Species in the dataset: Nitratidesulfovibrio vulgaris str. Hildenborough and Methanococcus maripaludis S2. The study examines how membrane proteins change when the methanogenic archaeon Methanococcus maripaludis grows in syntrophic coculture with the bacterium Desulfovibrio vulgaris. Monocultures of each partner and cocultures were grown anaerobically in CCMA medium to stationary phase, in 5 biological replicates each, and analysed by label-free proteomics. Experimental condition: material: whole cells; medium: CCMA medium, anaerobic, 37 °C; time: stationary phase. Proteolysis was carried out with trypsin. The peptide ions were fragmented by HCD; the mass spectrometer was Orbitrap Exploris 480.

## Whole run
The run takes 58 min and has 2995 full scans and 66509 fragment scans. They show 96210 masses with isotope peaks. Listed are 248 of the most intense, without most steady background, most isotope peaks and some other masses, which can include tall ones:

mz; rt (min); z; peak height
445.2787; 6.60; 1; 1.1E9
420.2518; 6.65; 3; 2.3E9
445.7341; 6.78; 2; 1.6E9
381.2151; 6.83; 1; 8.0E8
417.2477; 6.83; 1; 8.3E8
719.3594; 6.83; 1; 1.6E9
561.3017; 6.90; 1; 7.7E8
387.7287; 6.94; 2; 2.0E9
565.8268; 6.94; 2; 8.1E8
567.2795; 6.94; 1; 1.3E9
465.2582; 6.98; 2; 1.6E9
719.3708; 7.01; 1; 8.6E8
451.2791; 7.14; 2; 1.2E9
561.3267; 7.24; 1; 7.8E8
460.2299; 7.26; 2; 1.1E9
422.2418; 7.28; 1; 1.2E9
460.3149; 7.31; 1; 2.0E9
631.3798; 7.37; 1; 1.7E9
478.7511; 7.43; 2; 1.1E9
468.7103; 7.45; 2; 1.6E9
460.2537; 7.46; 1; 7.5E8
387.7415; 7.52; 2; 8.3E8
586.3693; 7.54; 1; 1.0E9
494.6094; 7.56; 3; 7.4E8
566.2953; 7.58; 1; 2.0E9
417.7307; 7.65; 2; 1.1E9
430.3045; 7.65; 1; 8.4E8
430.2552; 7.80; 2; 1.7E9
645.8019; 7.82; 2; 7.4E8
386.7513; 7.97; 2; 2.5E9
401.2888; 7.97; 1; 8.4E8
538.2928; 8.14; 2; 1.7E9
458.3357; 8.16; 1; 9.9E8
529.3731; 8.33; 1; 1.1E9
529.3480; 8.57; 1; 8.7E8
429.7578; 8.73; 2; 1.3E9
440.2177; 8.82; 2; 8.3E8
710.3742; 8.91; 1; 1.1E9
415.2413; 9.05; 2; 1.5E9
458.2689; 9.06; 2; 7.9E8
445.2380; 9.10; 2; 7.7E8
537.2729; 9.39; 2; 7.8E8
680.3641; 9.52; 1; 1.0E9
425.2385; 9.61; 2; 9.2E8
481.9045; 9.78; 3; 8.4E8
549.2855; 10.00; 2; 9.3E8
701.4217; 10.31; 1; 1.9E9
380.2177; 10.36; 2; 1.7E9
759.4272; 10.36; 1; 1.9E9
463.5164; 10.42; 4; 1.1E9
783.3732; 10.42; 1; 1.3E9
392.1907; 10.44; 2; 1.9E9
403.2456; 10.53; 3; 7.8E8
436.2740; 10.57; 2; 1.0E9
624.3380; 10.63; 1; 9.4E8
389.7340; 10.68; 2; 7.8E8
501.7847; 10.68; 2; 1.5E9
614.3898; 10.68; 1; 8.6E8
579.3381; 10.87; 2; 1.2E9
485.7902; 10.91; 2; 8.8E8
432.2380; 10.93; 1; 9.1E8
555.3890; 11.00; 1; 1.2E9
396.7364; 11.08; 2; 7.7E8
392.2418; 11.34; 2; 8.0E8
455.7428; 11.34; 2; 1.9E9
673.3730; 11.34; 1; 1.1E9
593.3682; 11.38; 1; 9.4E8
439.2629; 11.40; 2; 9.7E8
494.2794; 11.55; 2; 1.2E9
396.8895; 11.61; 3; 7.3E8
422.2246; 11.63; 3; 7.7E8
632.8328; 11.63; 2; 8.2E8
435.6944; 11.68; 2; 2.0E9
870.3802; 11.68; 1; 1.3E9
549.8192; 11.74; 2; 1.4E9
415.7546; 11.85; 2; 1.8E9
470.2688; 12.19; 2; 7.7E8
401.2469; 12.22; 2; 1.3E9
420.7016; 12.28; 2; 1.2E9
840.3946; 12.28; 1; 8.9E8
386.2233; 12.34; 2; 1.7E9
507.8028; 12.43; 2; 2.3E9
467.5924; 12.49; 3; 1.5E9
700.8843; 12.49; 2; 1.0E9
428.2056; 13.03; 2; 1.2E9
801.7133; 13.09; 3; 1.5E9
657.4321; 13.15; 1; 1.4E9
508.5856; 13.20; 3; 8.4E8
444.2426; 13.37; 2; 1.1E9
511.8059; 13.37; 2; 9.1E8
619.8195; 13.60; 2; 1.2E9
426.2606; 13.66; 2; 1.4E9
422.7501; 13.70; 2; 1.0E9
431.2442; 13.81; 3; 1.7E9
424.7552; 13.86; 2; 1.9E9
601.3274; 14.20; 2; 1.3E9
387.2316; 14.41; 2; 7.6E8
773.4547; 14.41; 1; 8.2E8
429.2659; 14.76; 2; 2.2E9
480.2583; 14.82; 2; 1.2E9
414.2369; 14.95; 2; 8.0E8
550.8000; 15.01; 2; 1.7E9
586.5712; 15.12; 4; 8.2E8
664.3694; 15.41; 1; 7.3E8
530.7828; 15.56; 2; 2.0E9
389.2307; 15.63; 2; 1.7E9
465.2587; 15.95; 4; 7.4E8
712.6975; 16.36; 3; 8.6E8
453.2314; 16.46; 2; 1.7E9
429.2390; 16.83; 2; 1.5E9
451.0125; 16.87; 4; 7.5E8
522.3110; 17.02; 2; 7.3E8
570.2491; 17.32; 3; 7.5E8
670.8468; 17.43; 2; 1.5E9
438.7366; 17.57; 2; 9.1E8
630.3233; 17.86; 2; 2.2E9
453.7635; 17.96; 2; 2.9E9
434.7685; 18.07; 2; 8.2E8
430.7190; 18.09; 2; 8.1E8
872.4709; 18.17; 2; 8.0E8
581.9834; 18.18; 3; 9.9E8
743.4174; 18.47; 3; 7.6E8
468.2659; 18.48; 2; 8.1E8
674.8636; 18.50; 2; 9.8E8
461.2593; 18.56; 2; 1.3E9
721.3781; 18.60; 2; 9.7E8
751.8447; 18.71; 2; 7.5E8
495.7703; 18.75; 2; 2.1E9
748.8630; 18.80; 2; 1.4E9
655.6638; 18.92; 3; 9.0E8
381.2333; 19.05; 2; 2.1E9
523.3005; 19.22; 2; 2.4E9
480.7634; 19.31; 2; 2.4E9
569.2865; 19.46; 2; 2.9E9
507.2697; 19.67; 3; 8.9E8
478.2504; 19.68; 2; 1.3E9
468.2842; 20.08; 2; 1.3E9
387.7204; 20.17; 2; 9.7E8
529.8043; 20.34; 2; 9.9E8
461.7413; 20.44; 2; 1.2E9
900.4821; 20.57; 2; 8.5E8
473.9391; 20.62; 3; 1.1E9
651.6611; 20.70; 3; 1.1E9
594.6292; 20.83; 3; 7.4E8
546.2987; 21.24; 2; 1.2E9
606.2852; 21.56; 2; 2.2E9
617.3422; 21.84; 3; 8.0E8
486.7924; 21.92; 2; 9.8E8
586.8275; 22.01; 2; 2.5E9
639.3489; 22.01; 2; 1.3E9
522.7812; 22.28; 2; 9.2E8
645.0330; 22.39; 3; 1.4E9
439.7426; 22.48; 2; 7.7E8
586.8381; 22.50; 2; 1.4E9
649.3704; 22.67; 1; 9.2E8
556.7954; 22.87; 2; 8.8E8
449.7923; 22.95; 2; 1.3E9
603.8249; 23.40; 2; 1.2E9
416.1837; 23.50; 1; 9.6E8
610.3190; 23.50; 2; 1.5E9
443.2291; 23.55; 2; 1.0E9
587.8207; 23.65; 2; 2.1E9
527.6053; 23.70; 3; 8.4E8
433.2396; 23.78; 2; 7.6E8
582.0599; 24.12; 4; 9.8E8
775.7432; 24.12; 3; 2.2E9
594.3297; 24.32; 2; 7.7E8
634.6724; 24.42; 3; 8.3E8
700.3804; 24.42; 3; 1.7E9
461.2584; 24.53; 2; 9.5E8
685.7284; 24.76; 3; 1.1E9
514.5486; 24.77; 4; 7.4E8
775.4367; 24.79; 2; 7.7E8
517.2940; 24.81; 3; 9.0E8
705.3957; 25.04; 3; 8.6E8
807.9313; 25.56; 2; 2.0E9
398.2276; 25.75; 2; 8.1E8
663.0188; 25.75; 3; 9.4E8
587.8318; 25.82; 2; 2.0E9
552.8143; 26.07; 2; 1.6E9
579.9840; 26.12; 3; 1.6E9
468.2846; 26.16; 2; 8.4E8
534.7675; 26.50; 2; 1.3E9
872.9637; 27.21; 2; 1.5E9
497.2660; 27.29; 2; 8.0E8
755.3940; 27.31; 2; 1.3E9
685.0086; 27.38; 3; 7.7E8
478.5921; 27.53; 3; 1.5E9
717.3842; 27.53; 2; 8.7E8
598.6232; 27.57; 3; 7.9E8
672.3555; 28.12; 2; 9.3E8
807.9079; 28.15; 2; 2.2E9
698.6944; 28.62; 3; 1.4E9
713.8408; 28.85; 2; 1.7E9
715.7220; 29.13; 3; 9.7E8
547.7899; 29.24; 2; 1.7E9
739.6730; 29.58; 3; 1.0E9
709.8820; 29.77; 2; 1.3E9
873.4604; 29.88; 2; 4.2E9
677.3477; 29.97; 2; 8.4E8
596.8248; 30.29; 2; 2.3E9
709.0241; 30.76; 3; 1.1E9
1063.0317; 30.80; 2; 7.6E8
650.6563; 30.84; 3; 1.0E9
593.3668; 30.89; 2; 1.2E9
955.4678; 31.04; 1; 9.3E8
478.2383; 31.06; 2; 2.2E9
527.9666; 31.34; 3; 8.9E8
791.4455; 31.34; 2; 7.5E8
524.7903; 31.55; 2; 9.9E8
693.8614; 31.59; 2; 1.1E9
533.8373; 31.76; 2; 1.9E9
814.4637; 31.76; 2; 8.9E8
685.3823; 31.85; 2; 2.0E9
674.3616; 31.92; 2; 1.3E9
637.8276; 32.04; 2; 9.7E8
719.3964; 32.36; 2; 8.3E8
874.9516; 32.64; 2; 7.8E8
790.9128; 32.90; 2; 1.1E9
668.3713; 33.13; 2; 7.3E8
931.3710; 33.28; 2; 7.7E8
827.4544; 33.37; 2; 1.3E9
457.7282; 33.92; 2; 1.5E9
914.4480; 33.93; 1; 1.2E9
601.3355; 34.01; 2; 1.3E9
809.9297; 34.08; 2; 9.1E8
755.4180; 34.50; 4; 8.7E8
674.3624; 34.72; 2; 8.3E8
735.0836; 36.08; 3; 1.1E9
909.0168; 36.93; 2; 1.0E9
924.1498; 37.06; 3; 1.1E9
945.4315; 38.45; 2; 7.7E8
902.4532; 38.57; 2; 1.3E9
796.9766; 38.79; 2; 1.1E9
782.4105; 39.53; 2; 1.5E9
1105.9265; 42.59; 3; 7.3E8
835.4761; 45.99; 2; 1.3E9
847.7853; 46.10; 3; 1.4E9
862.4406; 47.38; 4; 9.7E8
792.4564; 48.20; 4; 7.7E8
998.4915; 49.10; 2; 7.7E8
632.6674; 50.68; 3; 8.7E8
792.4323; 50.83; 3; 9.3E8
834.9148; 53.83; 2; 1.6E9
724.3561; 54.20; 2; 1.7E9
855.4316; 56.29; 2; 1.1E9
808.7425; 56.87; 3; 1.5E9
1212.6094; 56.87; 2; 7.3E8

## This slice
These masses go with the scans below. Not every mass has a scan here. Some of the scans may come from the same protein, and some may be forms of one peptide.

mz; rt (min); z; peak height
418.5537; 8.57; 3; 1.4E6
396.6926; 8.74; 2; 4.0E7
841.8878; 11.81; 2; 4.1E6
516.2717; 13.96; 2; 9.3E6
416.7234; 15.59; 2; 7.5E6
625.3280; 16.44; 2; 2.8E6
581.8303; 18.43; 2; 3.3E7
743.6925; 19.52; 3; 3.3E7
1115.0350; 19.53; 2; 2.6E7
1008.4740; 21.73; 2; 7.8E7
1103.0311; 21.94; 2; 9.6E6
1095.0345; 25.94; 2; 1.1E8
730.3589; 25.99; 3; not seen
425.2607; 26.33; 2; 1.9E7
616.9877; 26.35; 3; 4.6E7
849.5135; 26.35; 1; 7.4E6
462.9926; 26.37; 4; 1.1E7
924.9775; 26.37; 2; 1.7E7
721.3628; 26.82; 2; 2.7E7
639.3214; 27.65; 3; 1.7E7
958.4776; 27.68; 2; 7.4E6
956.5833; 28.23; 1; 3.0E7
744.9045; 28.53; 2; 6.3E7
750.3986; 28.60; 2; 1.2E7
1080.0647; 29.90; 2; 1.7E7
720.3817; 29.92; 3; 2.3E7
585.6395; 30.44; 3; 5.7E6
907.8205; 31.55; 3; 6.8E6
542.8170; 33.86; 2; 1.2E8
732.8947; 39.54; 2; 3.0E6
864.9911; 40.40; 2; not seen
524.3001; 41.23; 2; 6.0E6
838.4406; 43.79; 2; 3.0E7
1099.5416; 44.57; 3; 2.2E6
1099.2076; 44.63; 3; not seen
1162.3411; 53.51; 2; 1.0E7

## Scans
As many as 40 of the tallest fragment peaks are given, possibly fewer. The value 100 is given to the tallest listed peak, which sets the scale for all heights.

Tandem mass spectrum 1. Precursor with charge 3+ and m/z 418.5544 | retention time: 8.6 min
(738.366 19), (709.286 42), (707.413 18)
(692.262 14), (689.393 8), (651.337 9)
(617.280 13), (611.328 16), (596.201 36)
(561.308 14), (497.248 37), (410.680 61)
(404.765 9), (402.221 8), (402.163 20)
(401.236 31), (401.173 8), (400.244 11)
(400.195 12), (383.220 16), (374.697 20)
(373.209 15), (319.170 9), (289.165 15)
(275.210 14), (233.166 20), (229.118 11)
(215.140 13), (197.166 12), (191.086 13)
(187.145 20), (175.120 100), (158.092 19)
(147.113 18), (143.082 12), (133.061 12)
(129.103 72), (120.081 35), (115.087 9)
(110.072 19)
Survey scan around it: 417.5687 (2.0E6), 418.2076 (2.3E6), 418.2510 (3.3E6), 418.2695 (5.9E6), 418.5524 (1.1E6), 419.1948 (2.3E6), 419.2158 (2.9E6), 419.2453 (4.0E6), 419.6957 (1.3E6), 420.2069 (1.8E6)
Assignments: imm. H 110.072, imm. F 120.081, y1-NH3 158.092, y1 175.120, a2 233.166, y6²⁺ 374.697, y9²⁺ 497.248, y5 611.328
Match: FISSAHAEHVR (highly likely, 90%)

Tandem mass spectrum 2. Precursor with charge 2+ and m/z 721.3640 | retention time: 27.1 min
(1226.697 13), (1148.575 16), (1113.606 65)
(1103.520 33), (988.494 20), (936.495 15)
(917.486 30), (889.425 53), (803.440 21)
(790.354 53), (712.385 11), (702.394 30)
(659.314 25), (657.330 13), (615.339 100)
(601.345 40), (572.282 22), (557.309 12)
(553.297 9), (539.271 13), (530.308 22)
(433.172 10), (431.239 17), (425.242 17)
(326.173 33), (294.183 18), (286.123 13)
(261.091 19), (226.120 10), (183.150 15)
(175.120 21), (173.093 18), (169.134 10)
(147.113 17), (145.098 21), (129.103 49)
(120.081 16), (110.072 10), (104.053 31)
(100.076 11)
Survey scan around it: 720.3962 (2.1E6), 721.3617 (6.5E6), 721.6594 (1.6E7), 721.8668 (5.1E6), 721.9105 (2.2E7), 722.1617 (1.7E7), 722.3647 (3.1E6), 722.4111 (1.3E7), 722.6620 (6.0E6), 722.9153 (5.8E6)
Assignments: imm. M 104.053, y1 175.120, b3 226.120, int(PLD) 326.173, int(PLDV) 425.242, b6 553.297, y6 572.282, y13²⁺ 657.330, y7 659.314, y8 790.354, y9 889.425, y10 988.494, y11 1103.520
Match: GAPLDVVMSPGAGDR (almost certain, 99%)
Likely interfering peptide: ATMEVLDKETGKIIKLPVNTTAVNAAR, 4+, precursor 721.66. Ions: b2 173.093, y4 431.239, y5 530.308, y6 601.345, y7 702.394, y8 803.440, y9 917.486, y11 1113.606, y12 1226.697

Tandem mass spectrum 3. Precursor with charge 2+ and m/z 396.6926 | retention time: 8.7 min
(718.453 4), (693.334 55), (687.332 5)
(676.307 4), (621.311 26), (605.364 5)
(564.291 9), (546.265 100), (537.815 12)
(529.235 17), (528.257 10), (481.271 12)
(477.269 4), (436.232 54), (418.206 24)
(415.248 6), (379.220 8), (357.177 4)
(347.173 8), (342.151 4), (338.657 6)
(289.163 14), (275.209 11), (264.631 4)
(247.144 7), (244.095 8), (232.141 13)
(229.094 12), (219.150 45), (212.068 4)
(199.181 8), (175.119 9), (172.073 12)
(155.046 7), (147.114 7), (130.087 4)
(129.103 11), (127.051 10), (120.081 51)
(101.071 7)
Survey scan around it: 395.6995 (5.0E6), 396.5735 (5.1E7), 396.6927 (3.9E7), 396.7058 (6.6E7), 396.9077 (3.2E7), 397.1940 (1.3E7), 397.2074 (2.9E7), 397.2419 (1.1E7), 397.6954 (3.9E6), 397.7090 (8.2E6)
Assignments: imm. Q 101.071, imm. F 120.081, b2-NH3 155.046, b2 172.073, y1 175.119, b3-NH3 212.068, b3 229.094, y2 232.141, y4 436.232, y5 564.291, y6 621.311
Match: GNGQGFGR (almost certain, 99%)

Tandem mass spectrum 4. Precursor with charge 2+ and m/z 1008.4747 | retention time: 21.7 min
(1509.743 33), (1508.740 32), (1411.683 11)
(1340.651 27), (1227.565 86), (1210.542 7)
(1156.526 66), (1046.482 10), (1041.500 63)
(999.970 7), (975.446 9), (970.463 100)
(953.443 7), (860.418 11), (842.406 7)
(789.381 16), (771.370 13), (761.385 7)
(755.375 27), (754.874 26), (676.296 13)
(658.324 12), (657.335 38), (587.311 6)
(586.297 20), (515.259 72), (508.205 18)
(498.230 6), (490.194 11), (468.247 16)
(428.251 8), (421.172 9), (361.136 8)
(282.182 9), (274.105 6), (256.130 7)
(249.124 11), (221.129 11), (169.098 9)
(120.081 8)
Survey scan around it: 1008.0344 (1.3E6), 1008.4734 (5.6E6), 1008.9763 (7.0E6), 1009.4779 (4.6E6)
Assignments: imm. F 120.081, int(PA) 169.098, a2 221.129, b2 249.124, int(SPA) 256.130, int(TGD) 274.105, int(PAL) 282.182, int(TGDS) 361.136, b4 421.172, int(PALAD) 468.247, b5-H2O 490.194, y4-NH3 498.230, b5 508.205, y4 515.259, y5 586.297, y6 657.335, b7 676.296, y15²⁺ 754.874, y15²⁺ iso1 755.375, a8 761.385, b8-H2O 771.370, b8 789.381, b9-H2O 842.406, b9 860.418, y9-NH3 953.443, y9 970.463, b10 975.446, y10 1041.500, b11 1046.482, y11 1156.526, y12-NH3 1210.542, y12 1227.565, y13 1340.651, y14 1411.683, y15 1508.740, y15 iso1 1509.743
Match: FTGDSPALADAPTDAAPERN (almost certain, 99%)

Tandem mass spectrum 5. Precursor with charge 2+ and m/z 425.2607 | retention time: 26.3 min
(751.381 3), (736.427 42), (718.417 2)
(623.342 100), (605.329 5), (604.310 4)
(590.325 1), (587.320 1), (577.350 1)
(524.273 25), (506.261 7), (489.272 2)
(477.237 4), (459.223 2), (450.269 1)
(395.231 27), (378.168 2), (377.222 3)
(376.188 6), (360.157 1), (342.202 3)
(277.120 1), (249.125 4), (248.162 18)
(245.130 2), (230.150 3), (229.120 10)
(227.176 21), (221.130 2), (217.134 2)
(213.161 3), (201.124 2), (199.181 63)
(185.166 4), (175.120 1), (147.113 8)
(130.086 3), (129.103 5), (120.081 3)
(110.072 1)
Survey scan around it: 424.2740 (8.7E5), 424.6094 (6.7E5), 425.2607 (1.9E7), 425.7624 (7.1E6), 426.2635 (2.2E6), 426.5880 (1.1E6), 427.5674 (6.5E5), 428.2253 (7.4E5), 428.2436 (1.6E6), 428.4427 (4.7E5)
Assignments: imm. F 120.081, y1-H2O 129.103, y1-NH3 130.086, y1 147.113, int(LV-CO) 185.166, a2 199.181, int(VE-CO) 201.124, int(LV) 213.161, int(FT-CO) 221.130, b2 227.176, int(VE) 229.120, y2-H2O 230.150, y2 248.162, int(FT) 249.125, int(EF) 277.120, int(LVE) 342.202, int(EFT-H2O) 360.157, int(VEF) 376.188, y3-H2O 377.222, int(EFT) 378.168, y3 395.231, int(VEFT) 477.237, int(LVEF) 489.272, y4-H2O 506.261, y4 524.273, y5-H2O 605.329, y5 623.342, y6-H2O 718.417, y6 736.427
Match: LLVEFTK (almost certain, 99%)

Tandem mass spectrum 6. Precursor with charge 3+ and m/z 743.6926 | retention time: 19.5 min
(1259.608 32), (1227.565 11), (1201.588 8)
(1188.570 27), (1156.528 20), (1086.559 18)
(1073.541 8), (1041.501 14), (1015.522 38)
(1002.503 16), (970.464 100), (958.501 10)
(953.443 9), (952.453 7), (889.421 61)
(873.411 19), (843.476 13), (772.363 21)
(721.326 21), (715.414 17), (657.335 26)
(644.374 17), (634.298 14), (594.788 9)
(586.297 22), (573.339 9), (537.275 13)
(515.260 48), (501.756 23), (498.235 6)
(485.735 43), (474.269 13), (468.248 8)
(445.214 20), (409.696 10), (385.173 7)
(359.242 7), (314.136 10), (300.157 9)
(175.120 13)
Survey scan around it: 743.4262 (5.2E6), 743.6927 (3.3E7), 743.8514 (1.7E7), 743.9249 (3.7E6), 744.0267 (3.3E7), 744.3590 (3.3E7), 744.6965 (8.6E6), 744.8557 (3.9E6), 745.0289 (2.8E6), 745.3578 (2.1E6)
Relative to scan 4, this peptide measures about 213.12 Da heavier. The peaks in common include scan 4's y4, y5, y6, y9, y10, y11 and y12. Moved by the same mass: scan 4's b4 to 634.298 (b6 here), b5 to 721.326 (b7 here), b7 to 889.421 (b9 here), b8 to 1002.503 (b10 here), b9 to 1073.541 (b11 here).
Assignments: int(LAD) 300.157, int(PTD) 314.136, int(DAPT) 385.173, b8²⁺ 409.696, b9²⁺ 445.214, int(PALAD) 468.248, y9²⁺ 485.735, y4-NH3 498.235, b10²⁺ 501.756, y4 515.260, b11²⁺ 537.275, y5 586.297, b12²⁺ 594.788, b6 634.298, y6 657.335, b7 721.326, y7 772.363, y8 873.411, b9 889.421, y9-H2O 952.453, y9-NH3 953.443, y9 970.464, b10 1002.503, y10 1041.501, b11 1073.541, y11 1156.528, b12 1188.570, y12 1227.565, b13 1259.608
Match: GRFTGDSPALADAPTDAAPERN (almost certain, 99%)
Likely interfering peptide: GNNDAGDQAAVDALR, 2+, precursor 743.85. Ions: y1 175.120, y3 359.242, y4 474.269, y5 573.339, y6 644.374, y7 715.414, y8 843.476, y9 958.501, y10 1015.522, y11 1086.559, y12 1201.588

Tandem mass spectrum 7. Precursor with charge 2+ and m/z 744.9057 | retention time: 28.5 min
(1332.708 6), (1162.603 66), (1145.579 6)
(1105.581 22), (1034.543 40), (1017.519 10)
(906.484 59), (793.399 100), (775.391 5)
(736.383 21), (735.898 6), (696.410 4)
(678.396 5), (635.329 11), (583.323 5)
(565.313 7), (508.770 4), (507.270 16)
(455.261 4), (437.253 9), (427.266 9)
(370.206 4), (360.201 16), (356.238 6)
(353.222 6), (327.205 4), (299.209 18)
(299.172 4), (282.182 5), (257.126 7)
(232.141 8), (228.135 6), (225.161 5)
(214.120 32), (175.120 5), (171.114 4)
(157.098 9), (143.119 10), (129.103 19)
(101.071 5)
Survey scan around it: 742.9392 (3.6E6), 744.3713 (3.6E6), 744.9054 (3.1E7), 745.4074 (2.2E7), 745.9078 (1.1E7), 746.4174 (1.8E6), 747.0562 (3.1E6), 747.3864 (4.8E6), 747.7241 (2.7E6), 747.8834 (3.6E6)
Assignments: imm. Q 101.071, a2 129.103, int(GL-CO) 143.119, b2 157.098, int(GL) 171.114, y1 175.120, b3 214.120, int(GLG) 228.135, y2 232.141, int(GAQ) 257.126, int(QLG) 299.172, a4 299.209, b4 327.205, y4 360.201, a6 427.266, b6-H2O 437.253, b6 455.261, y5 507.270, y10-H2O²⁺ 508.770, b7-H2O 565.313, b7 583.323, y6 635.329, b8-H2O 678.396, b8 696.410, parent-H2O²⁺ 735.898, y7 736.383, y8-H2O 775.391, y8 793.399, y9 906.484, y10-NH3 1017.519, y10 1034.543, y11 1105.581, y12-NH3 1145.579, y12 1162.603, y14 1332.708
Match: GVGLGAQLGTQFGAGR (almost certain, 99%)

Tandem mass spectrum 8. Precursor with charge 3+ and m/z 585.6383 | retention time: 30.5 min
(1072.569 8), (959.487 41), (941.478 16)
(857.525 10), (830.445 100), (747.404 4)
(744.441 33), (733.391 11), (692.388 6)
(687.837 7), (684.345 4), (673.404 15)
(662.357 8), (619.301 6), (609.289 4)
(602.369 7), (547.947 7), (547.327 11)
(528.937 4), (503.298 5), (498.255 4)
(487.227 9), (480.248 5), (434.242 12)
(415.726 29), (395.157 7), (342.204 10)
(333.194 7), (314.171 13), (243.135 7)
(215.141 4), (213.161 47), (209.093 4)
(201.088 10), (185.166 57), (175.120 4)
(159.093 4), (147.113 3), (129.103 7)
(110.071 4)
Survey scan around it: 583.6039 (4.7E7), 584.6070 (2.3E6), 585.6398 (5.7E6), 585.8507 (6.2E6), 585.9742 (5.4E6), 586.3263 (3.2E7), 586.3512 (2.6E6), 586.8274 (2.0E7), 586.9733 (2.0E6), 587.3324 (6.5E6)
Assignments: imm. H 110.071, y1 175.120, y4-H2O²⁺ 243.135, b6²⁺ 333.194, y13³⁺ 528.937, y14³⁺ 547.947, y10²⁺ 619.301, b12²⁺ 684.345, y11²⁺ 687.837
Match: LGPLHFEIVDMDGRR (highly likely, 90%)
Likely interfering peptide: AELIAAVSQLR, 2+, precursor 585.85. Ions: b2 201.088, b3 314.171, y4 503.298, y5 602.369, y6 673.404, y7 744.441, y8 857.525

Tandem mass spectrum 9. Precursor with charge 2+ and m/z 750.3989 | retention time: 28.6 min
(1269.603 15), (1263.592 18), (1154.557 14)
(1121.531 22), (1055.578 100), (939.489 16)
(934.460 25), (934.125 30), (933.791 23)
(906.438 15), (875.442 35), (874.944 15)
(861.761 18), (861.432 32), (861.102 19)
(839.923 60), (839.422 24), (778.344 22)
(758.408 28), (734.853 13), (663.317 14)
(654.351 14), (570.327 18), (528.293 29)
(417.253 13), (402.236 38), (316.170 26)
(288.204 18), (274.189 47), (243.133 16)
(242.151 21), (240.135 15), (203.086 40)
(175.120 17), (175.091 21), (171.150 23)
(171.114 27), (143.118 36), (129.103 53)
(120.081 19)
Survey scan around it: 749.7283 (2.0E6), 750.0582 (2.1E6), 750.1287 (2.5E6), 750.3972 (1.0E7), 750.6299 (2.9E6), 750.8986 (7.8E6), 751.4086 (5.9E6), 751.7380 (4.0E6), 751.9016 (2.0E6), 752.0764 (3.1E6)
Assignments: y1-H2O 129.103, a2 175.091, b2 203.086, b3 316.170, y4 402.236, y11²⁺ 528.293, y8 758.408, y11 1055.578
Match: AMLEPSLGGIEPGTK (highly likely, 90%)

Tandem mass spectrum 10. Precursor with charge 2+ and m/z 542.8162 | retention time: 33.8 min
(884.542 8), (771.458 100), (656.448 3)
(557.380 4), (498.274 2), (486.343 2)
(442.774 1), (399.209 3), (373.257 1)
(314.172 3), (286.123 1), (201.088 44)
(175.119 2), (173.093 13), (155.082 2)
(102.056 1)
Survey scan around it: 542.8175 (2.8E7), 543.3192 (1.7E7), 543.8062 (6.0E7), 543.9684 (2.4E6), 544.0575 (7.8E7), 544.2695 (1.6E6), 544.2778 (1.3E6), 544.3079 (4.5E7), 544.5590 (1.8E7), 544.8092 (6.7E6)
Assignments: none made
Match: unidentified

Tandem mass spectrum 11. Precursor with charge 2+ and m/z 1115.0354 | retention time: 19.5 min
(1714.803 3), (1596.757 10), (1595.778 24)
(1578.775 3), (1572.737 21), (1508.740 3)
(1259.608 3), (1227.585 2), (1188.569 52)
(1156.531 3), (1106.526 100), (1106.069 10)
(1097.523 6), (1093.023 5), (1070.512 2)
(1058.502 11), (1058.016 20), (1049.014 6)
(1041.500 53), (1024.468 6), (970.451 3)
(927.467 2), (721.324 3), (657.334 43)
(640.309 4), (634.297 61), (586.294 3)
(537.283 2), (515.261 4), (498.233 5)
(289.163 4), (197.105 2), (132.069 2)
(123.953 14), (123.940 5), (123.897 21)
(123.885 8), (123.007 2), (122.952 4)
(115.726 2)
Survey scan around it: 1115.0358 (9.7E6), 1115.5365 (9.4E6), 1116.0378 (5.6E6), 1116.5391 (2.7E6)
The same neutral mass as scan 6, in a different charge state and at about the same time. The peaks in common include scan 6's b12, b13, y4, y5, y6, y9, y10 and y11.
Assignments: b2-NH3 197.105, y2 289.163, y4-NH3 498.233, y4 515.261, b11²⁺ 537.283, y5 586.294, b6 634.297, y6-NH3 640.309, y6 657.334, b7 721.324, y9 970.451, y10-NH3 1024.468, y10 1041.500, b21²⁺ 1049.014, parent-NH3²⁺ 1106.526, y11 1156.531, b12 1188.569, b13 1259.608, y15 1508.740, b16 1572.737, y16 1595.778, b18 1714.803
Match: GRFTGDSPALADAPTDAAPERN (highly likely, 90%)

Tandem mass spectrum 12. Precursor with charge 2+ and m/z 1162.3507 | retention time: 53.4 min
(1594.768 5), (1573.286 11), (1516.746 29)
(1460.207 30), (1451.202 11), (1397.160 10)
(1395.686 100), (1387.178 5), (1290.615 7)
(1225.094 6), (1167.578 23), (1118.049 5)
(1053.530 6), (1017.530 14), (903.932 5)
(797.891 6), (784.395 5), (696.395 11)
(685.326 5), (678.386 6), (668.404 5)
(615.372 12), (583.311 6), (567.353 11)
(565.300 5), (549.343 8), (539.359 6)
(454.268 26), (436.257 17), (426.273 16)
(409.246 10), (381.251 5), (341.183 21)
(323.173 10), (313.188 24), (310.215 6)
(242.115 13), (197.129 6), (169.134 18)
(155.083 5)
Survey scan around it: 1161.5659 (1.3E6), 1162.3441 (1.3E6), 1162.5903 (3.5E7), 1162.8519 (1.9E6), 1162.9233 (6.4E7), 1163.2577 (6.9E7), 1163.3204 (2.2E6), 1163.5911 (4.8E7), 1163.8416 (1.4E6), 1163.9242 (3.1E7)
Assignments: none made
Match: none found
Several fragments fit a peptide of similar m/z: SGPVLLEPIMDVEVVTPDEYLGDVMGDLNGRR, 3+, precursor 1162.59. Ions: b3 242.115, b4 341.183, b5 454.268, b6 567.353, y5 615.372, b7 696.395, y9 1017.530, y14 1594.768

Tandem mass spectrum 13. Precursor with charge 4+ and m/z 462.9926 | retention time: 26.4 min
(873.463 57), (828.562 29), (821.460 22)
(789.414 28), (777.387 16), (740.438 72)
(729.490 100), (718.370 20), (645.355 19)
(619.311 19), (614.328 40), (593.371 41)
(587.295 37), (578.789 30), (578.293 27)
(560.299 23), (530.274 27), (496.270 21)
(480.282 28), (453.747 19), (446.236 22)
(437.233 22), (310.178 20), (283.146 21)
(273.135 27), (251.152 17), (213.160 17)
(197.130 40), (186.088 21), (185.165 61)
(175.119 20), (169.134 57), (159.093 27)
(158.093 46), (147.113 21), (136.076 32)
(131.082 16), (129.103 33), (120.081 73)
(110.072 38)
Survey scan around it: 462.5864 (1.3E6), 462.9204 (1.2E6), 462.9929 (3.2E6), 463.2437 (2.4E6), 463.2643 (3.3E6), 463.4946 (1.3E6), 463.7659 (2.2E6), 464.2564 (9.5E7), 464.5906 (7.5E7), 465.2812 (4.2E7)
Assignments: imm. H 110.072, a2 131.082, y1-NH3 158.093, imm. W 159.093, y1 175.119, y11²⁺ 578.293, y11²⁺ iso1 578.789, y5 619.311, y6 718.370, y7 789.414
Match: GTLHWVSAAHAVESEVR (highly likely, 90%)

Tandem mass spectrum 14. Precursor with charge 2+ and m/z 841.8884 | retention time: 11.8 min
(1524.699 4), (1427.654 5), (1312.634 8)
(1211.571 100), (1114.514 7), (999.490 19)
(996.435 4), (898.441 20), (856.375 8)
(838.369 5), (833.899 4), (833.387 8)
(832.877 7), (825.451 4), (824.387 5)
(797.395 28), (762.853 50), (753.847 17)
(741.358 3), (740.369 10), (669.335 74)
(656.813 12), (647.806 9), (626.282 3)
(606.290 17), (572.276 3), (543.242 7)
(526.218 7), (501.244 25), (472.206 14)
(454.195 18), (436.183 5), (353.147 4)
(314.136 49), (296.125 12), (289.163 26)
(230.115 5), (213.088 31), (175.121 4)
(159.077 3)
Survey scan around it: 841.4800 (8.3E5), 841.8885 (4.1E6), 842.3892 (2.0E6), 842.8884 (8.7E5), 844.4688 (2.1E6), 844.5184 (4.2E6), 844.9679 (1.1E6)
Assignments: b2 159.077, y1 175.121, int(PD) 213.088, int(TGA) 230.115, y2 289.163, int(TPD-H2O) 296.125, int(TPD) 314.136, b4-H2O 353.147, b5-H2O 454.195, b5 472.206, y4 501.244, int(PDTPD) 526.218, int(PDTTGA) 543.242, y5 572.276, y12²⁺ 606.290, y13-H2O²⁺ 647.806, y13²⁺ 656.813, y6 669.335, y7 740.369, y15-H2O²⁺ 753.847, y15²⁺ 762.853, y8 797.395, parent-H2O²⁺ 832.877, y9 898.441, b11-H2O 996.435, y10 999.490, y11 1114.514, y12 1211.571, y14 1427.654, y15 1524.699
Match: GTPDTPDTTGAPAPDNR (almost certain, 99%)

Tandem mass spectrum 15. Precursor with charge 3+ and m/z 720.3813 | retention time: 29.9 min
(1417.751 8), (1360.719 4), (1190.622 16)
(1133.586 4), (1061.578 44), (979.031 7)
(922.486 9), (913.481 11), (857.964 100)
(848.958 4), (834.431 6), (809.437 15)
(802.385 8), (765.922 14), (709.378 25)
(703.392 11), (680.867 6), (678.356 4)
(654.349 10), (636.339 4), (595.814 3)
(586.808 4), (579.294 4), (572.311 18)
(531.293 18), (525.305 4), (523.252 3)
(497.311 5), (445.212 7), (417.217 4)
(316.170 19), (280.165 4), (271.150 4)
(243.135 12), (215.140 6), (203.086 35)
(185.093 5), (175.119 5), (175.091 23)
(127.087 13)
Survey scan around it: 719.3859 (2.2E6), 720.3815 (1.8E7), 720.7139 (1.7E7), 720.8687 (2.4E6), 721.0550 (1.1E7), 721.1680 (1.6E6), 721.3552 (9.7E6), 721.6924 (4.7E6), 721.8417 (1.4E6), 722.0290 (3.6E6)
Compared with scan 9, this peptide measures about 659.34 Da heavier. The peaks in common include that scan's b2 and b3. Shifted by that mass, divided by the ion's charge: that scan's y4 to 1061.578 (y9 here), y8 to 1417.751 (y13 here), y11²⁺ to 857.964 (y16²⁺ here).
Assignments: a2 175.091, y1 175.119, int(PS) 185.093, b2 203.086, int(LE-CO) 215.140, int(LE) 243.135, b3 316.170, a4 417.217, b4 445.212, int(PSLGGI) 525.305, y9²⁺ 531.293, y4 579.294, y10-H2O²⁺ 586.808, y10²⁺ 595.814, y5 678.356, y12²⁺ 680.867, y13²⁺ 709.378, y14²⁺ 765.922, y15²⁺ 809.437, y16-H2O²⁺ 848.958, y16²⁺ 857.964, y17-H2O²⁺ 913.481, y17²⁺ 922.486, y18²⁺ 979.031, y9 1061.578, y10 1190.622, y12 1360.719, y13 1417.751
Match: AMLEPSLGGIEPGTKVQFER (almost certain, 99%)

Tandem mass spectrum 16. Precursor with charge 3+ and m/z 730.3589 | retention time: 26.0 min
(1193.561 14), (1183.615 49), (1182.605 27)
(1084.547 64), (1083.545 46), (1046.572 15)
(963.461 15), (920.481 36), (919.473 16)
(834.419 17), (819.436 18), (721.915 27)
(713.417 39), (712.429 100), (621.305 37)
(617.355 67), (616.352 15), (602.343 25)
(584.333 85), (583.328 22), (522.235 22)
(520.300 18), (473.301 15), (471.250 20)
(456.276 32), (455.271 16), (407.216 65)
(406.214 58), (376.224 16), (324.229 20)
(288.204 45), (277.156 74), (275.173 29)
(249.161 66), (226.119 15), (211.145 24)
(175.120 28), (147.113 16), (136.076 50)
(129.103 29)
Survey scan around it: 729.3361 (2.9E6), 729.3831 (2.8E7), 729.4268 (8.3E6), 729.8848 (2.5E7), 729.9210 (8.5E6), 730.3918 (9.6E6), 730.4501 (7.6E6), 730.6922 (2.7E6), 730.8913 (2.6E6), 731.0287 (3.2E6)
Assignments: y1 175.120, y4 522.235, y5 621.305, y7 834.419, y8 963.461, y10 1193.561
Match: AAGQGATLTPQTEENVVMSER (highly likely, 90%)

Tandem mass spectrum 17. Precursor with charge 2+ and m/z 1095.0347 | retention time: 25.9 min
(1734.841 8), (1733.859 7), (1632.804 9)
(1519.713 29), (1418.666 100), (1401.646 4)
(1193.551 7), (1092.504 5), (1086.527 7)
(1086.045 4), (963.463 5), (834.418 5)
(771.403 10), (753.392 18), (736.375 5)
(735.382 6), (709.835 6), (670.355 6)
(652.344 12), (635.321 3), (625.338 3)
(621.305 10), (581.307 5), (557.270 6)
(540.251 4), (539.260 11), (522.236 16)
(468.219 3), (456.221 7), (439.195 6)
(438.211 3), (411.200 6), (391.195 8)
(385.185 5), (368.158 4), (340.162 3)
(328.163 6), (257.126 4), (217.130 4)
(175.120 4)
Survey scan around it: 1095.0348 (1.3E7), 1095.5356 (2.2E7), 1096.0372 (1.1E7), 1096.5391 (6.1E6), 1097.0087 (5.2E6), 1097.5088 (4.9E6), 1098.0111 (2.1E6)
The same neutral mass as scan 16, in a different charge state and at about the same time. Recurring here: scan 16's y1, y4, y5, y7, y8 and y10.
Assignments: y1 175.120, int(AGQ) 257.126, b4 328.163, b5-NH3 368.158, b5 385.185, y3 391.195, b6-H2O 438.211, b6-NH3 439.195, b6 456.221, y4 522.236, b7-H2O 539.260, b7 557.270, y5 621.305, b8-H2O 652.344, b8 670.355, y12²⁺ 709.835, b9-H2O 753.392, b9 771.403, y7 834.418, y8 963.463, parent-NH3²⁺ 1086.527, y9 1092.504, y10 1193.551, y12-NH3 1401.646, y12 1418.666, y13 1519.713, y14 1632.804, y15 1733.859
Match: AAGQGATLTPQTEENVVMSER (almost certain, 99%)

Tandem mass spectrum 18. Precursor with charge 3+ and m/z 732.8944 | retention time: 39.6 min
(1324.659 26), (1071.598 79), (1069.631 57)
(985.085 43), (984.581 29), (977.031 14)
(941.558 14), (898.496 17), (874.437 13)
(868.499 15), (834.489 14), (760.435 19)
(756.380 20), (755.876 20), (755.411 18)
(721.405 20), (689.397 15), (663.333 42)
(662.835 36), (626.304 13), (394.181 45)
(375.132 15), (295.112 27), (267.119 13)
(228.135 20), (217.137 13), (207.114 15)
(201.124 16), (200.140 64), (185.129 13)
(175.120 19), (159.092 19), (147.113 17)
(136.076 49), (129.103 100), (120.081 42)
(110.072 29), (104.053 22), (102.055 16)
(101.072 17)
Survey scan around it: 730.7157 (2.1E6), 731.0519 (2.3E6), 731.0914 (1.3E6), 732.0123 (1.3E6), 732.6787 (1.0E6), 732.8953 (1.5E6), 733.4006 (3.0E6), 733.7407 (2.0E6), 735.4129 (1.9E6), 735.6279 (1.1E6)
Assignments: none made
Match: unknown

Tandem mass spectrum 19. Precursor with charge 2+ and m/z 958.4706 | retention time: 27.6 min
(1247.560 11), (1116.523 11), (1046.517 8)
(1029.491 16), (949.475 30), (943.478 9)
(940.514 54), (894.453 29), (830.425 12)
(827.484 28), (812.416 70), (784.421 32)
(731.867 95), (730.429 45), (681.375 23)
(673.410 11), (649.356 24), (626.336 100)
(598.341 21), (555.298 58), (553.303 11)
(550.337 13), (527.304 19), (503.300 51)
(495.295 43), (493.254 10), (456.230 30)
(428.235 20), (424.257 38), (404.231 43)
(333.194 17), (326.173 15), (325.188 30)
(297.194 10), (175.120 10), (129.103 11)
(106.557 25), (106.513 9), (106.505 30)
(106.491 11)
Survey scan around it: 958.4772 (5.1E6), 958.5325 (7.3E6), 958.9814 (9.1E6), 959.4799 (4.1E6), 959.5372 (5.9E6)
Relative to scan 2, this peptide measures about 474.21 Da heavier. The peaks in common include that scan's b6 and y1. Moved by the same mass, divided by the ion's charge: scan 2's y6 to 1046.517 (y11 here), y13²⁺ to 894.453 (y18²⁺ here).
Assignments: y1 175.120, int(PLD) 326.173, y5 493.254, b6 553.303, y6 649.356, y15²⁺ 731.867, y18²⁺ 894.453, y11-NH3 1029.491, y11 1046.517, y12-NH3 1116.523, y13-NH3 1247.560
Match: GAPLDVVMSPGAGDRGGFGR (highly likely, 90%)

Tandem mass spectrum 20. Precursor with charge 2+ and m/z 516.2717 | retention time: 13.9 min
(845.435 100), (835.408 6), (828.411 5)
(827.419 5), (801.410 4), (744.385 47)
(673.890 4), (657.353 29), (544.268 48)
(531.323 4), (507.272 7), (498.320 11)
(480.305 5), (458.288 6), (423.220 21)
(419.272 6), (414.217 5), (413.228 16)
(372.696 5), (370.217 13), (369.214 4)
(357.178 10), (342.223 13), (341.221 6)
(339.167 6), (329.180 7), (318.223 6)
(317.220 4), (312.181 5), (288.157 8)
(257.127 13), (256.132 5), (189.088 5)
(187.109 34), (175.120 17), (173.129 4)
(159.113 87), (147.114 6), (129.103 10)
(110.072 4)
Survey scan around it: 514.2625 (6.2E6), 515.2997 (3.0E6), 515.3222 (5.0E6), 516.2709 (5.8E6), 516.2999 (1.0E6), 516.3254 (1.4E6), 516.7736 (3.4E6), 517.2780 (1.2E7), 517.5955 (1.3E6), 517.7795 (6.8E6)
Assignments: imm. H 110.072, a2 159.113, y1 175.120, b2 187.109, int(TS) 189.088, b3 288.157, y2 312.181, y5²⁺ 329.180, b4-H2O 357.178, y6²⁺ 372.696, y3 413.228, y7-H2O²⁺ 414.217, y7²⁺ 423.220, y4 544.268, y5 657.353, y6 744.385, y7-H2O 827.419, y7-NH3 828.411, y7 845.435
Match: SVTSIMTHR (almost certain, 99%)

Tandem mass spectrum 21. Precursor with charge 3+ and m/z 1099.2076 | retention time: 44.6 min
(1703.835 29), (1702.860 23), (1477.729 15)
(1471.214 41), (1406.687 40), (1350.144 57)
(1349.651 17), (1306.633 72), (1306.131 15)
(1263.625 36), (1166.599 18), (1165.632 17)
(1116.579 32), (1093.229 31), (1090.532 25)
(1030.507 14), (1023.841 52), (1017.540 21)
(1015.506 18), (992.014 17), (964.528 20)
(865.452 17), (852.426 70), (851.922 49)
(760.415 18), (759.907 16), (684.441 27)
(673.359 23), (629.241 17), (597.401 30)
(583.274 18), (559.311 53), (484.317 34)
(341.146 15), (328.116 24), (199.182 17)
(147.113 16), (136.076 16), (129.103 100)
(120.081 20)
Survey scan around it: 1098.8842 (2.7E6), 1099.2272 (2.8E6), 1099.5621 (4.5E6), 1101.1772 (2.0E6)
Assignments: imm. F 120.081, y1-H2O 129.103, imm. Y 136.076, y1 147.113, int(DPD) 328.116, int(PEGG) 341.146, y5 559.311, y6 673.359, y16²⁺ 851.922, y16²⁺ iso1 852.426, b7 865.452, b8 964.528, y9 1015.506, y10 1116.579, b10 1166.599, b11 1263.625, y16 1702.860
Match: LYEQLFAVSDPDDVPEGGVFTDNLNPDSLK as its M+1 isotope (highly likely, 90%)

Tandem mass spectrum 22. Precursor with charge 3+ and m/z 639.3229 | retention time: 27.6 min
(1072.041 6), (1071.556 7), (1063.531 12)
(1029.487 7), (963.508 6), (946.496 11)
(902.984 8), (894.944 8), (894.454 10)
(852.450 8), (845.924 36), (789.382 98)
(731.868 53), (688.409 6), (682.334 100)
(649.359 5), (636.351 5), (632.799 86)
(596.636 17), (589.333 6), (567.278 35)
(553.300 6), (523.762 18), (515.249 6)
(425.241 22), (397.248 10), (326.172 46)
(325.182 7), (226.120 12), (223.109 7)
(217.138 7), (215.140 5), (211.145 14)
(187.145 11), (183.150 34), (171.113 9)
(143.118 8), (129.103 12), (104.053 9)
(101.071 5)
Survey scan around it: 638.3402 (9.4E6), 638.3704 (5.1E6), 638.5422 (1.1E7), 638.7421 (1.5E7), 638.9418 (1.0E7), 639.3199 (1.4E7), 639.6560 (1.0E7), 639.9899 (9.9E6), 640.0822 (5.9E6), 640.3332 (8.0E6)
The same neutral mass as scan 19, at another charge and at about the same time. Shared peaks include that scan's b6, y6, y15²⁺ and y18²⁺.
Assignments: a2 101.071, imm. M 104.053, int(PL-CO) 183.150, int(PL) 211.145, b3 226.120, y6²⁺ 325.182, int(PLD) 326.172, int(PLDV) 425.241, y11-NH3²⁺ 515.249, y11²⁺ 523.762, b6 553.300, y12²⁺ 567.278, y18³⁺ 596.636, y13²⁺ 632.799, y6 649.359, y14²⁺ 682.334, y15²⁺ 731.868, y16²⁺ 789.382, y17²⁺ 845.924, y18²⁺ 894.454, y11-NH3 1029.487
Match: GAPLDVVMSPGAGDRGGFGR (highly likely, 90%)

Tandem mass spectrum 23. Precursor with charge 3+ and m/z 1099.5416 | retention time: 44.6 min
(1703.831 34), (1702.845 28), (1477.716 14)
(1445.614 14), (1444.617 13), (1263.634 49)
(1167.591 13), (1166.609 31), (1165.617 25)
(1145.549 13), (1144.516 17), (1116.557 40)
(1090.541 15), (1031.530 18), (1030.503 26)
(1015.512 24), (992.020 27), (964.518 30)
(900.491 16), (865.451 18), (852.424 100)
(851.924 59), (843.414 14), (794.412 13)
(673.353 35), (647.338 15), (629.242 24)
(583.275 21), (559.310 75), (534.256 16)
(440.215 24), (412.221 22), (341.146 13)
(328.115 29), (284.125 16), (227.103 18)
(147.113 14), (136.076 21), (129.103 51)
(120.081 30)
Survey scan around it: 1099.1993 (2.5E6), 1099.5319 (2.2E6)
Assignments: imm. F 120.081, y1-H2O 129.103, imm. Y 136.076, y1 147.113, int(PE) 227.103, int(PEG) 284.125, int(DPD) 328.115, int(PEGG) 341.146, int(LNPD) 440.215, b4 534.256, y5 559.310, b5 647.338, y6 673.353, b6 794.412, y16-NH3²⁺ 843.414, y16²⁺ 851.924, y16²⁺ iso1 852.424, b7 865.451, y8 900.491, b8 964.518, y9 1015.512, y10 1116.557, b11 1263.634, y16 1702.845
Match: LYEQLFAVSDPDDVPEGGVFTDNLNPDSLK as its M+2 isotope (highly likely, 90%)

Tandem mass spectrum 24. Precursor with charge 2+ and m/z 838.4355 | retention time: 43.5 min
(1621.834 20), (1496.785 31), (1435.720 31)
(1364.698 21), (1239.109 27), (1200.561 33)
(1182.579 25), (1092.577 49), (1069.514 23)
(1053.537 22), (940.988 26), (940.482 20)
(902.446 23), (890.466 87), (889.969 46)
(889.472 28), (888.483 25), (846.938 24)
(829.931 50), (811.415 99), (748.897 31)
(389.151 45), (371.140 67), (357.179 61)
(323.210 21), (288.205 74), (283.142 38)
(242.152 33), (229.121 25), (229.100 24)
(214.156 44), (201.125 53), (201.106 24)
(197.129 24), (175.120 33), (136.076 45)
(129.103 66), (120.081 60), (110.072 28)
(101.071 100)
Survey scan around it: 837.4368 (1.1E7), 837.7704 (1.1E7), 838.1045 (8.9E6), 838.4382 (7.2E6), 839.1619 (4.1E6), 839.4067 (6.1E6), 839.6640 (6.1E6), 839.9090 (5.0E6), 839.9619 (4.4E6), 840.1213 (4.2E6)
Assignments: none made
Match: none found

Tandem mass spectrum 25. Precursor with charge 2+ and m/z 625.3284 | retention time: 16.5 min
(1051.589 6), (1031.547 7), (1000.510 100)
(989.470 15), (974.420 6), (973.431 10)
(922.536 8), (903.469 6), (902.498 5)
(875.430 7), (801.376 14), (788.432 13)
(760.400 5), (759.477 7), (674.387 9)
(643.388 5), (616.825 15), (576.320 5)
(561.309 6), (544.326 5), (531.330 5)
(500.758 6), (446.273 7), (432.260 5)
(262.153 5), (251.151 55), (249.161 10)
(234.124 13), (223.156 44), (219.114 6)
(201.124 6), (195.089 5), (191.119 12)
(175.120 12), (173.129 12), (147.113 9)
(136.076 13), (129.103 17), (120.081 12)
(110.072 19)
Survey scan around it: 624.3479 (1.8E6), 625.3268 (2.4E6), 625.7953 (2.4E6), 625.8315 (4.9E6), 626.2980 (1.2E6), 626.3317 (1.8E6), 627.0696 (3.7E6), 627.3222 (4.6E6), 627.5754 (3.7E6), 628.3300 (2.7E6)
Assignments: imm. F 120.081, y1-H2O 129.103, y1 147.113, a2 191.119, b2 219.114, y7 674.387, y9 902.498, b9 903.469, y10 1031.547
Match: AFEDIGKAAAEK (highly likely, 90%)

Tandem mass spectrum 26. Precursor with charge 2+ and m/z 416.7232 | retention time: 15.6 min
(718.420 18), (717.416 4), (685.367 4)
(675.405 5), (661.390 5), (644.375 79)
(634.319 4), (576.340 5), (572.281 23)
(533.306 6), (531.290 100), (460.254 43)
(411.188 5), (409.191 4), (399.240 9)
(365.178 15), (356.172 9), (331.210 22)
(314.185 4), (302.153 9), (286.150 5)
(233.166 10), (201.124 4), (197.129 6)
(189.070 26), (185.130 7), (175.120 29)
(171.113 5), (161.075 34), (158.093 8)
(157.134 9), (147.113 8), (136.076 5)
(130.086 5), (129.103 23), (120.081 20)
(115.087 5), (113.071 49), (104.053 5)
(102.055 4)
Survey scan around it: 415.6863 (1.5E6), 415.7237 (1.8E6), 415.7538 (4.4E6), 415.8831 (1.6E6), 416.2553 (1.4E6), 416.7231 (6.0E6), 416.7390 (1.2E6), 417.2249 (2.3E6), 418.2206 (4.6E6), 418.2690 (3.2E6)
Assignments: imm. E 102.055, imm. M 104.053, int(LA-CO) 157.134, y1-NH3 158.093, a2 161.075, y1 175.120, int(LA) 185.130, b2 189.070, b3 302.153, y3-NH3 314.185, y3 331.210, y4 460.254, y5 531.290, y6 644.375
Match: GMLAEGVR (almost certain, 99%)

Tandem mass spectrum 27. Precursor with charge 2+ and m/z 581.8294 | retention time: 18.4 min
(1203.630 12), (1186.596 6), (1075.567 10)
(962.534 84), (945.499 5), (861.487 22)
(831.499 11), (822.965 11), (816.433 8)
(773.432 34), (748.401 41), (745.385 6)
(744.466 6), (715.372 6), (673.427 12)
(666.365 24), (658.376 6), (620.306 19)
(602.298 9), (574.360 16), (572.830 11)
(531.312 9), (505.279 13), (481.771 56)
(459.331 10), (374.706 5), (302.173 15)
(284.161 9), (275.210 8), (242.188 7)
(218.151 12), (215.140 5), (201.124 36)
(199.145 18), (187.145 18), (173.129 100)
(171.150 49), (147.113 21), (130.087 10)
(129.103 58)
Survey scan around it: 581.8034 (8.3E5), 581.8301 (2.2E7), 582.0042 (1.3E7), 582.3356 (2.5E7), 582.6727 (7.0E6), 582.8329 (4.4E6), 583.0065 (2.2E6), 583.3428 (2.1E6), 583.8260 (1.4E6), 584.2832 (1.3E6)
Assignments: y1-H2O 129.103, y1-NH3 130.087, y1 147.113, a2 173.129, int(TL-CO) 187.145, b2 201.124, int(TL) 215.140, y2 218.151, int(LK) 242.188, b3-H2O 284.161, b3 302.173, y6²⁺ 374.706, y8²⁺ 481.771, y4 505.279, parent-H2O²⁺ 572.830, y5-H2O 602.298, y5 620.306, b6 658.376, y6 748.401, y7 861.487, b8 945.499, y8 962.534
Match: TVTLKDTWAK (almost certain, 99%)

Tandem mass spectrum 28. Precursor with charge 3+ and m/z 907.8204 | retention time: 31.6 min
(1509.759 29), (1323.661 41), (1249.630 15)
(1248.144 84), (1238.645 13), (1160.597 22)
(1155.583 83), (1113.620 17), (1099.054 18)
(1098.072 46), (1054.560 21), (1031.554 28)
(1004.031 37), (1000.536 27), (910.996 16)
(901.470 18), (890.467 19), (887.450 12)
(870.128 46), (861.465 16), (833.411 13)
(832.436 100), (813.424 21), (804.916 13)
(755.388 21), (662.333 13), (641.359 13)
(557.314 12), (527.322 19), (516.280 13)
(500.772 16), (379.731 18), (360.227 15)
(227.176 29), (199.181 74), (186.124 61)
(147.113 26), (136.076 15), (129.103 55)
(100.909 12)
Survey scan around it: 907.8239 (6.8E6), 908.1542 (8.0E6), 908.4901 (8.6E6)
Assignments: y1-H2O 129.103, imm. Y 136.076, y1 147.113, int(GK) 186.124, a2 199.181, b2 227.176, y3 360.227, y6²⁺ 379.731, b10²⁺ 500.772, y9²⁺ 516.280, b5 527.322, b11²⁺ 557.314, b13-H2O²⁺ 641.359, y11²⁺ 662.333, y13²⁺ 755.388, y14²⁺ 804.916, y22³⁺ 813.424, y23³⁺ 832.436, y15²⁺ 861.465, y24³⁺ 870.128, b9 901.470, y16²⁺ 910.996, b10 1000.536, y18²⁺ 1004.031, y9 1031.554, y19²⁺ 1054.560, y20²⁺ 1098.072, b11 1113.620, y21²⁺ 1155.583, y10 1160.597, b23²⁺ 1238.645, y23²⁺ 1248.144, y11 1323.661, y13 1509.759
Match: IIGKDSTGEVLVSVYEGTDRIENVK (almost certain, 99%)

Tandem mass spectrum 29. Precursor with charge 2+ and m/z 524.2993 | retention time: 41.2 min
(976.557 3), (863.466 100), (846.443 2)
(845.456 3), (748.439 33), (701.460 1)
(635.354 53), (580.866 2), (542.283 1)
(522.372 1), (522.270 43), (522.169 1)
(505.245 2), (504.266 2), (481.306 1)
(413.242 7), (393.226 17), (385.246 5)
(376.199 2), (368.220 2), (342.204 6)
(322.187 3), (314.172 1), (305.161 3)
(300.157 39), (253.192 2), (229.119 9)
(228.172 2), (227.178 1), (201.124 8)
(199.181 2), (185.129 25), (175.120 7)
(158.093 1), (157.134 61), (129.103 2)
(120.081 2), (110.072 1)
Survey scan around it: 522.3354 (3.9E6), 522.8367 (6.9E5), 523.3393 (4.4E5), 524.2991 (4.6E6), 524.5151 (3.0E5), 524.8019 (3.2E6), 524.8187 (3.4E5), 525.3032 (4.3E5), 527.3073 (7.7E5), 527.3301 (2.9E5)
Assignments: imm. F 120.081, a2 157.134, y1-NH3 158.093, y1 175.120, b2 185.129, int(LL-CO) 199.181, int(LD-CO) 201.124, int(LL) 227.178, int(LD) 229.119, b3 300.157, y2-NH3 305.161, int(LEA) 314.172, y2 322.187, int(LDL) 342.204, y3-NH3 376.199, a4 385.246, y3 393.226, b4 413.242, y4-NH3 505.245, y4 522.270, y5 635.354, y6 748.439, y7-H2O 845.456, y7-NH3 846.443, y7 863.466, y8 976.557
Match: ALDLLEAFR (almost certain, 99%)

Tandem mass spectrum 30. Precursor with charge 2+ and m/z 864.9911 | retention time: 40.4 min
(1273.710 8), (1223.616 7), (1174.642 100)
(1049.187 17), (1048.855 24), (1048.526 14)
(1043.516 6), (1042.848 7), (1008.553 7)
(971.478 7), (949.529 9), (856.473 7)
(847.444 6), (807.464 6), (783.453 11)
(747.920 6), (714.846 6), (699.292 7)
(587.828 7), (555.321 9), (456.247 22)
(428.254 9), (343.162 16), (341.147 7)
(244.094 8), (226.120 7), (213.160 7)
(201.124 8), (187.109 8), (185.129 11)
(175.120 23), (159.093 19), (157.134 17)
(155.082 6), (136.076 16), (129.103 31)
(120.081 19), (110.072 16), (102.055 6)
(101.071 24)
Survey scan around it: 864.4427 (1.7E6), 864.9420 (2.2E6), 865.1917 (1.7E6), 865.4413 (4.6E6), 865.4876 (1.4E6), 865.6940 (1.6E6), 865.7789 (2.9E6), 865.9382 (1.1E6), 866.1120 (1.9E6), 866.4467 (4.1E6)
Assignments: a2 101.071, imm. F 120.081, y1 175.120, int(VL) 213.160, int(PQ) 226.120, b3 244.094, b4 343.162, a5 428.254, b5 456.247, b6 555.321, y11²⁺ 587.828, parent-NH3²⁺ 856.473, y9 949.529, y11 1174.642, y12 1273.710
Match: AGDVLVPQAAFAPFVAR (highly likely, 90%)

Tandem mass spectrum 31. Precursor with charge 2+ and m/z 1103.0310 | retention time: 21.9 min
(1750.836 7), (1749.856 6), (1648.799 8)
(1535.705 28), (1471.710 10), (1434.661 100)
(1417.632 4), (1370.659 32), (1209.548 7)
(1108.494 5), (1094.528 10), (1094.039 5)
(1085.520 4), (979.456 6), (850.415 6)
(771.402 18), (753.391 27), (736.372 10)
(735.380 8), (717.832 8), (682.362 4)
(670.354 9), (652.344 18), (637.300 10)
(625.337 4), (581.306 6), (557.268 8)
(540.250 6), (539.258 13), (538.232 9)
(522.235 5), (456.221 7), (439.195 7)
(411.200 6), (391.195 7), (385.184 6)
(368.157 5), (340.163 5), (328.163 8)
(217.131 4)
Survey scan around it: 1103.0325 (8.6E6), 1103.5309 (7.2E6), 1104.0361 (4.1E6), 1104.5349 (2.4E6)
Relative to scan 16, this peptide measures about 15.99 Da heavier. Shifted by that mass: scan 16's y4 to 538.232, y5 to 637.300, y7 to 850.415, y8 to 979.456, y10 to 1209.548.
Assignments: b4 328.163, b5-NH3 368.157, b5 385.184, y3 391.195, b6-NH3 439.195, b6 456.221, y4 538.232, b7-H2O 539.258, b7-NH3 540.250, b7 557.268, y5 637.300, b8-H2O 652.344, b8 670.354, y12²⁺ 717.832, y6 736.372, b9-H2O 753.391, b9 771.402, y7 850.415, y8 979.456, parent-NH3²⁺ 1094.528, y9 1108.494, y10 1209.548, y12-CH4SO 1370.659, y12-NH3 1417.632, y12 1434.661, y13-CH4SO 1471.710, y13 1535.705, y14 1648.799, y15 1749.856
Match: AAGQGATLTPQTEENVVM(+15.99)SER (almost certain, 99%)

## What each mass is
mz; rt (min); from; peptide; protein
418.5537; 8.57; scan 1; FISSAHAEHVR; Sulfate transporter family protein (Q72AJ3)
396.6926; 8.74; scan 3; GNGQGFGR; Uncharacterized protein (Q72A92)
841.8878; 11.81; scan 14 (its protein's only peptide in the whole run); GTPDTPDTTGAPAPDNR; rrf1 (rests on one peptide)
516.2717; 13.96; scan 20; SVTSIMTHR; CBS/transporter associated domain protein (Q72A49)
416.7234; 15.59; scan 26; GMLAEGVR; CBS/transporter associated domain protein (Q72A49)
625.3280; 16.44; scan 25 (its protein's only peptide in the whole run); AFEDIGKAAAEK; Probable chemotaxis-related protein (Q6LYQ6) (rests on one peptide)
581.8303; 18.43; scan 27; TVTLKDTWAK; glnS
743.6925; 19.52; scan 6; GRFTGDSPALADAPTDAAPERN; Uncharacterized protein (Q72A92)
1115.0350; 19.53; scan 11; GRFTGDSPALADAPTDAAPERN; Uncharacterized protein (Q72A92)
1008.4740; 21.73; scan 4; FTGDSPALADAPTDAAPERN; Uncharacterized protein (Q72A92)
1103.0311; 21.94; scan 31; AAGQGATLTPQTEENVVM(+15.99)SER; Uncharacterized protein (Q72A92)
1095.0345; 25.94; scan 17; AAGQGATLTPQTEENVVMSER; Uncharacterized protein (Q72A92)
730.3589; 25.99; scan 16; AAGQGATLTPQTEENVVMSER; Uncharacterized protein (Q72A92)
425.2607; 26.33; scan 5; LLVEFTK; S-layer protein outer domain-containing protein (Q6LX59)
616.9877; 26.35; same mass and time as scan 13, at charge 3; GTLHWVSAAHAVESEVR; glnS
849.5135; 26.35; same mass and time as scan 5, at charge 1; LLVEFTK; S-layer protein outer domain-containing protein (Q6LX59)
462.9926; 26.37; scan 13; GTLHWVSAAHAVESEVR; glnS
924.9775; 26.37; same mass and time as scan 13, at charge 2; GTLHWVSAAHAVESEVR; glnS
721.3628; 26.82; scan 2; GAPLDVVMSPGAGDR; Uncharacterized protein (Q72A92)
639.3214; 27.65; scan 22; GAPLDVVMSPGAGDRGGFGR; Uncharacterized protein (Q72A92)
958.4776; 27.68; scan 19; GAPLDVVMSPGAGDRGGFGR; Uncharacterized protein (Q72A92)
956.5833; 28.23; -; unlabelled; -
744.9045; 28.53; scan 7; GVGLGAQLGTQFGAGR; Uncharacterized protein (Q72A92)
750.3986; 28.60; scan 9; AMLEPSLGGIEPGTK; glnS
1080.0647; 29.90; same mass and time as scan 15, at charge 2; AMLEPSLGGIEPGTKVQFER; glnS
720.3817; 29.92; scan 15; AMLEPSLGGIEPGTKVQFER; glnS
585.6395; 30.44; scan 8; LGPLHFEIVDMDGRR; CBS/transporter associated domain protein (Q72A49)
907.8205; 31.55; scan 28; IIGKDSTGEVLVSVYEGTDRIENVK; S-layer protein outer domain-containing protein (Q6LX59)
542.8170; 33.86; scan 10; unlabelled; -
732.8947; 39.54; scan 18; unlabelled; -
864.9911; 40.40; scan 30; AGDVLVPQAAFAPFVAR; Sulfate transporter family protein (Q72AJ3)
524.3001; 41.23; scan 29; ALDLLEAFR; CBS/transporter associated domain protein (Q72A49)
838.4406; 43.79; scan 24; unlabelled; -
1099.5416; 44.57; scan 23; LYEQLFAVSDPDDVPEGGVFTDNLNPDSLK as its M+2 isotope; glnS
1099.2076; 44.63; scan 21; LYEQLFAVSDPDDVPEGGVFTDNLNPDSLK as its M+1 isotope; glnS
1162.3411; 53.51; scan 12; unlabelled; -

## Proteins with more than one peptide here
- Scans 1 and 30: 2 peptides of Sulfate transporter family protein (DVU_1999, Q72AJ3, Nitratidesulfovibrio vulgaris). These scans cover residues 510-520 and 655-671 of its 714 residues.
- Scans 2, 3, 4, 6, 7, 11, 16, 17, 19, 22 and 31: 7 peptides of Uncharacterized protein (DVU_2105, Q72A92, Nitratidesulfovibrio vulgaris). These scans cover residues 57-72, 77-117, 140-147 and 149-170 of its 170 residues.
- Scans 5 and 28: 2 peptides of S-layer protein outer domain-containing protein (MMP1493, Q6LX59, Methanococcus maripaludis). These scans cover residues 90-96 and 163-187 of its 447 residues.
- Scans 8, 20, 26 and 29: 4 peptides of CBS/transporter associated domain protein (DVU_2148, Q72A49, Nitratidesulfovibrio vulgaris). These scans cover residues 186-193, 215-223, 297-305 and 408-422 of its 464 residues.
- Scans 9, 13, 15, 21, 23 and 27: 5 peptides of Glutamine--tRNA ligase (glnS, Q727A5, Nitratidesulfovibrio vulgaris). These scans cover residues 466-512, 516-535 and 555-564 of its 570 residues.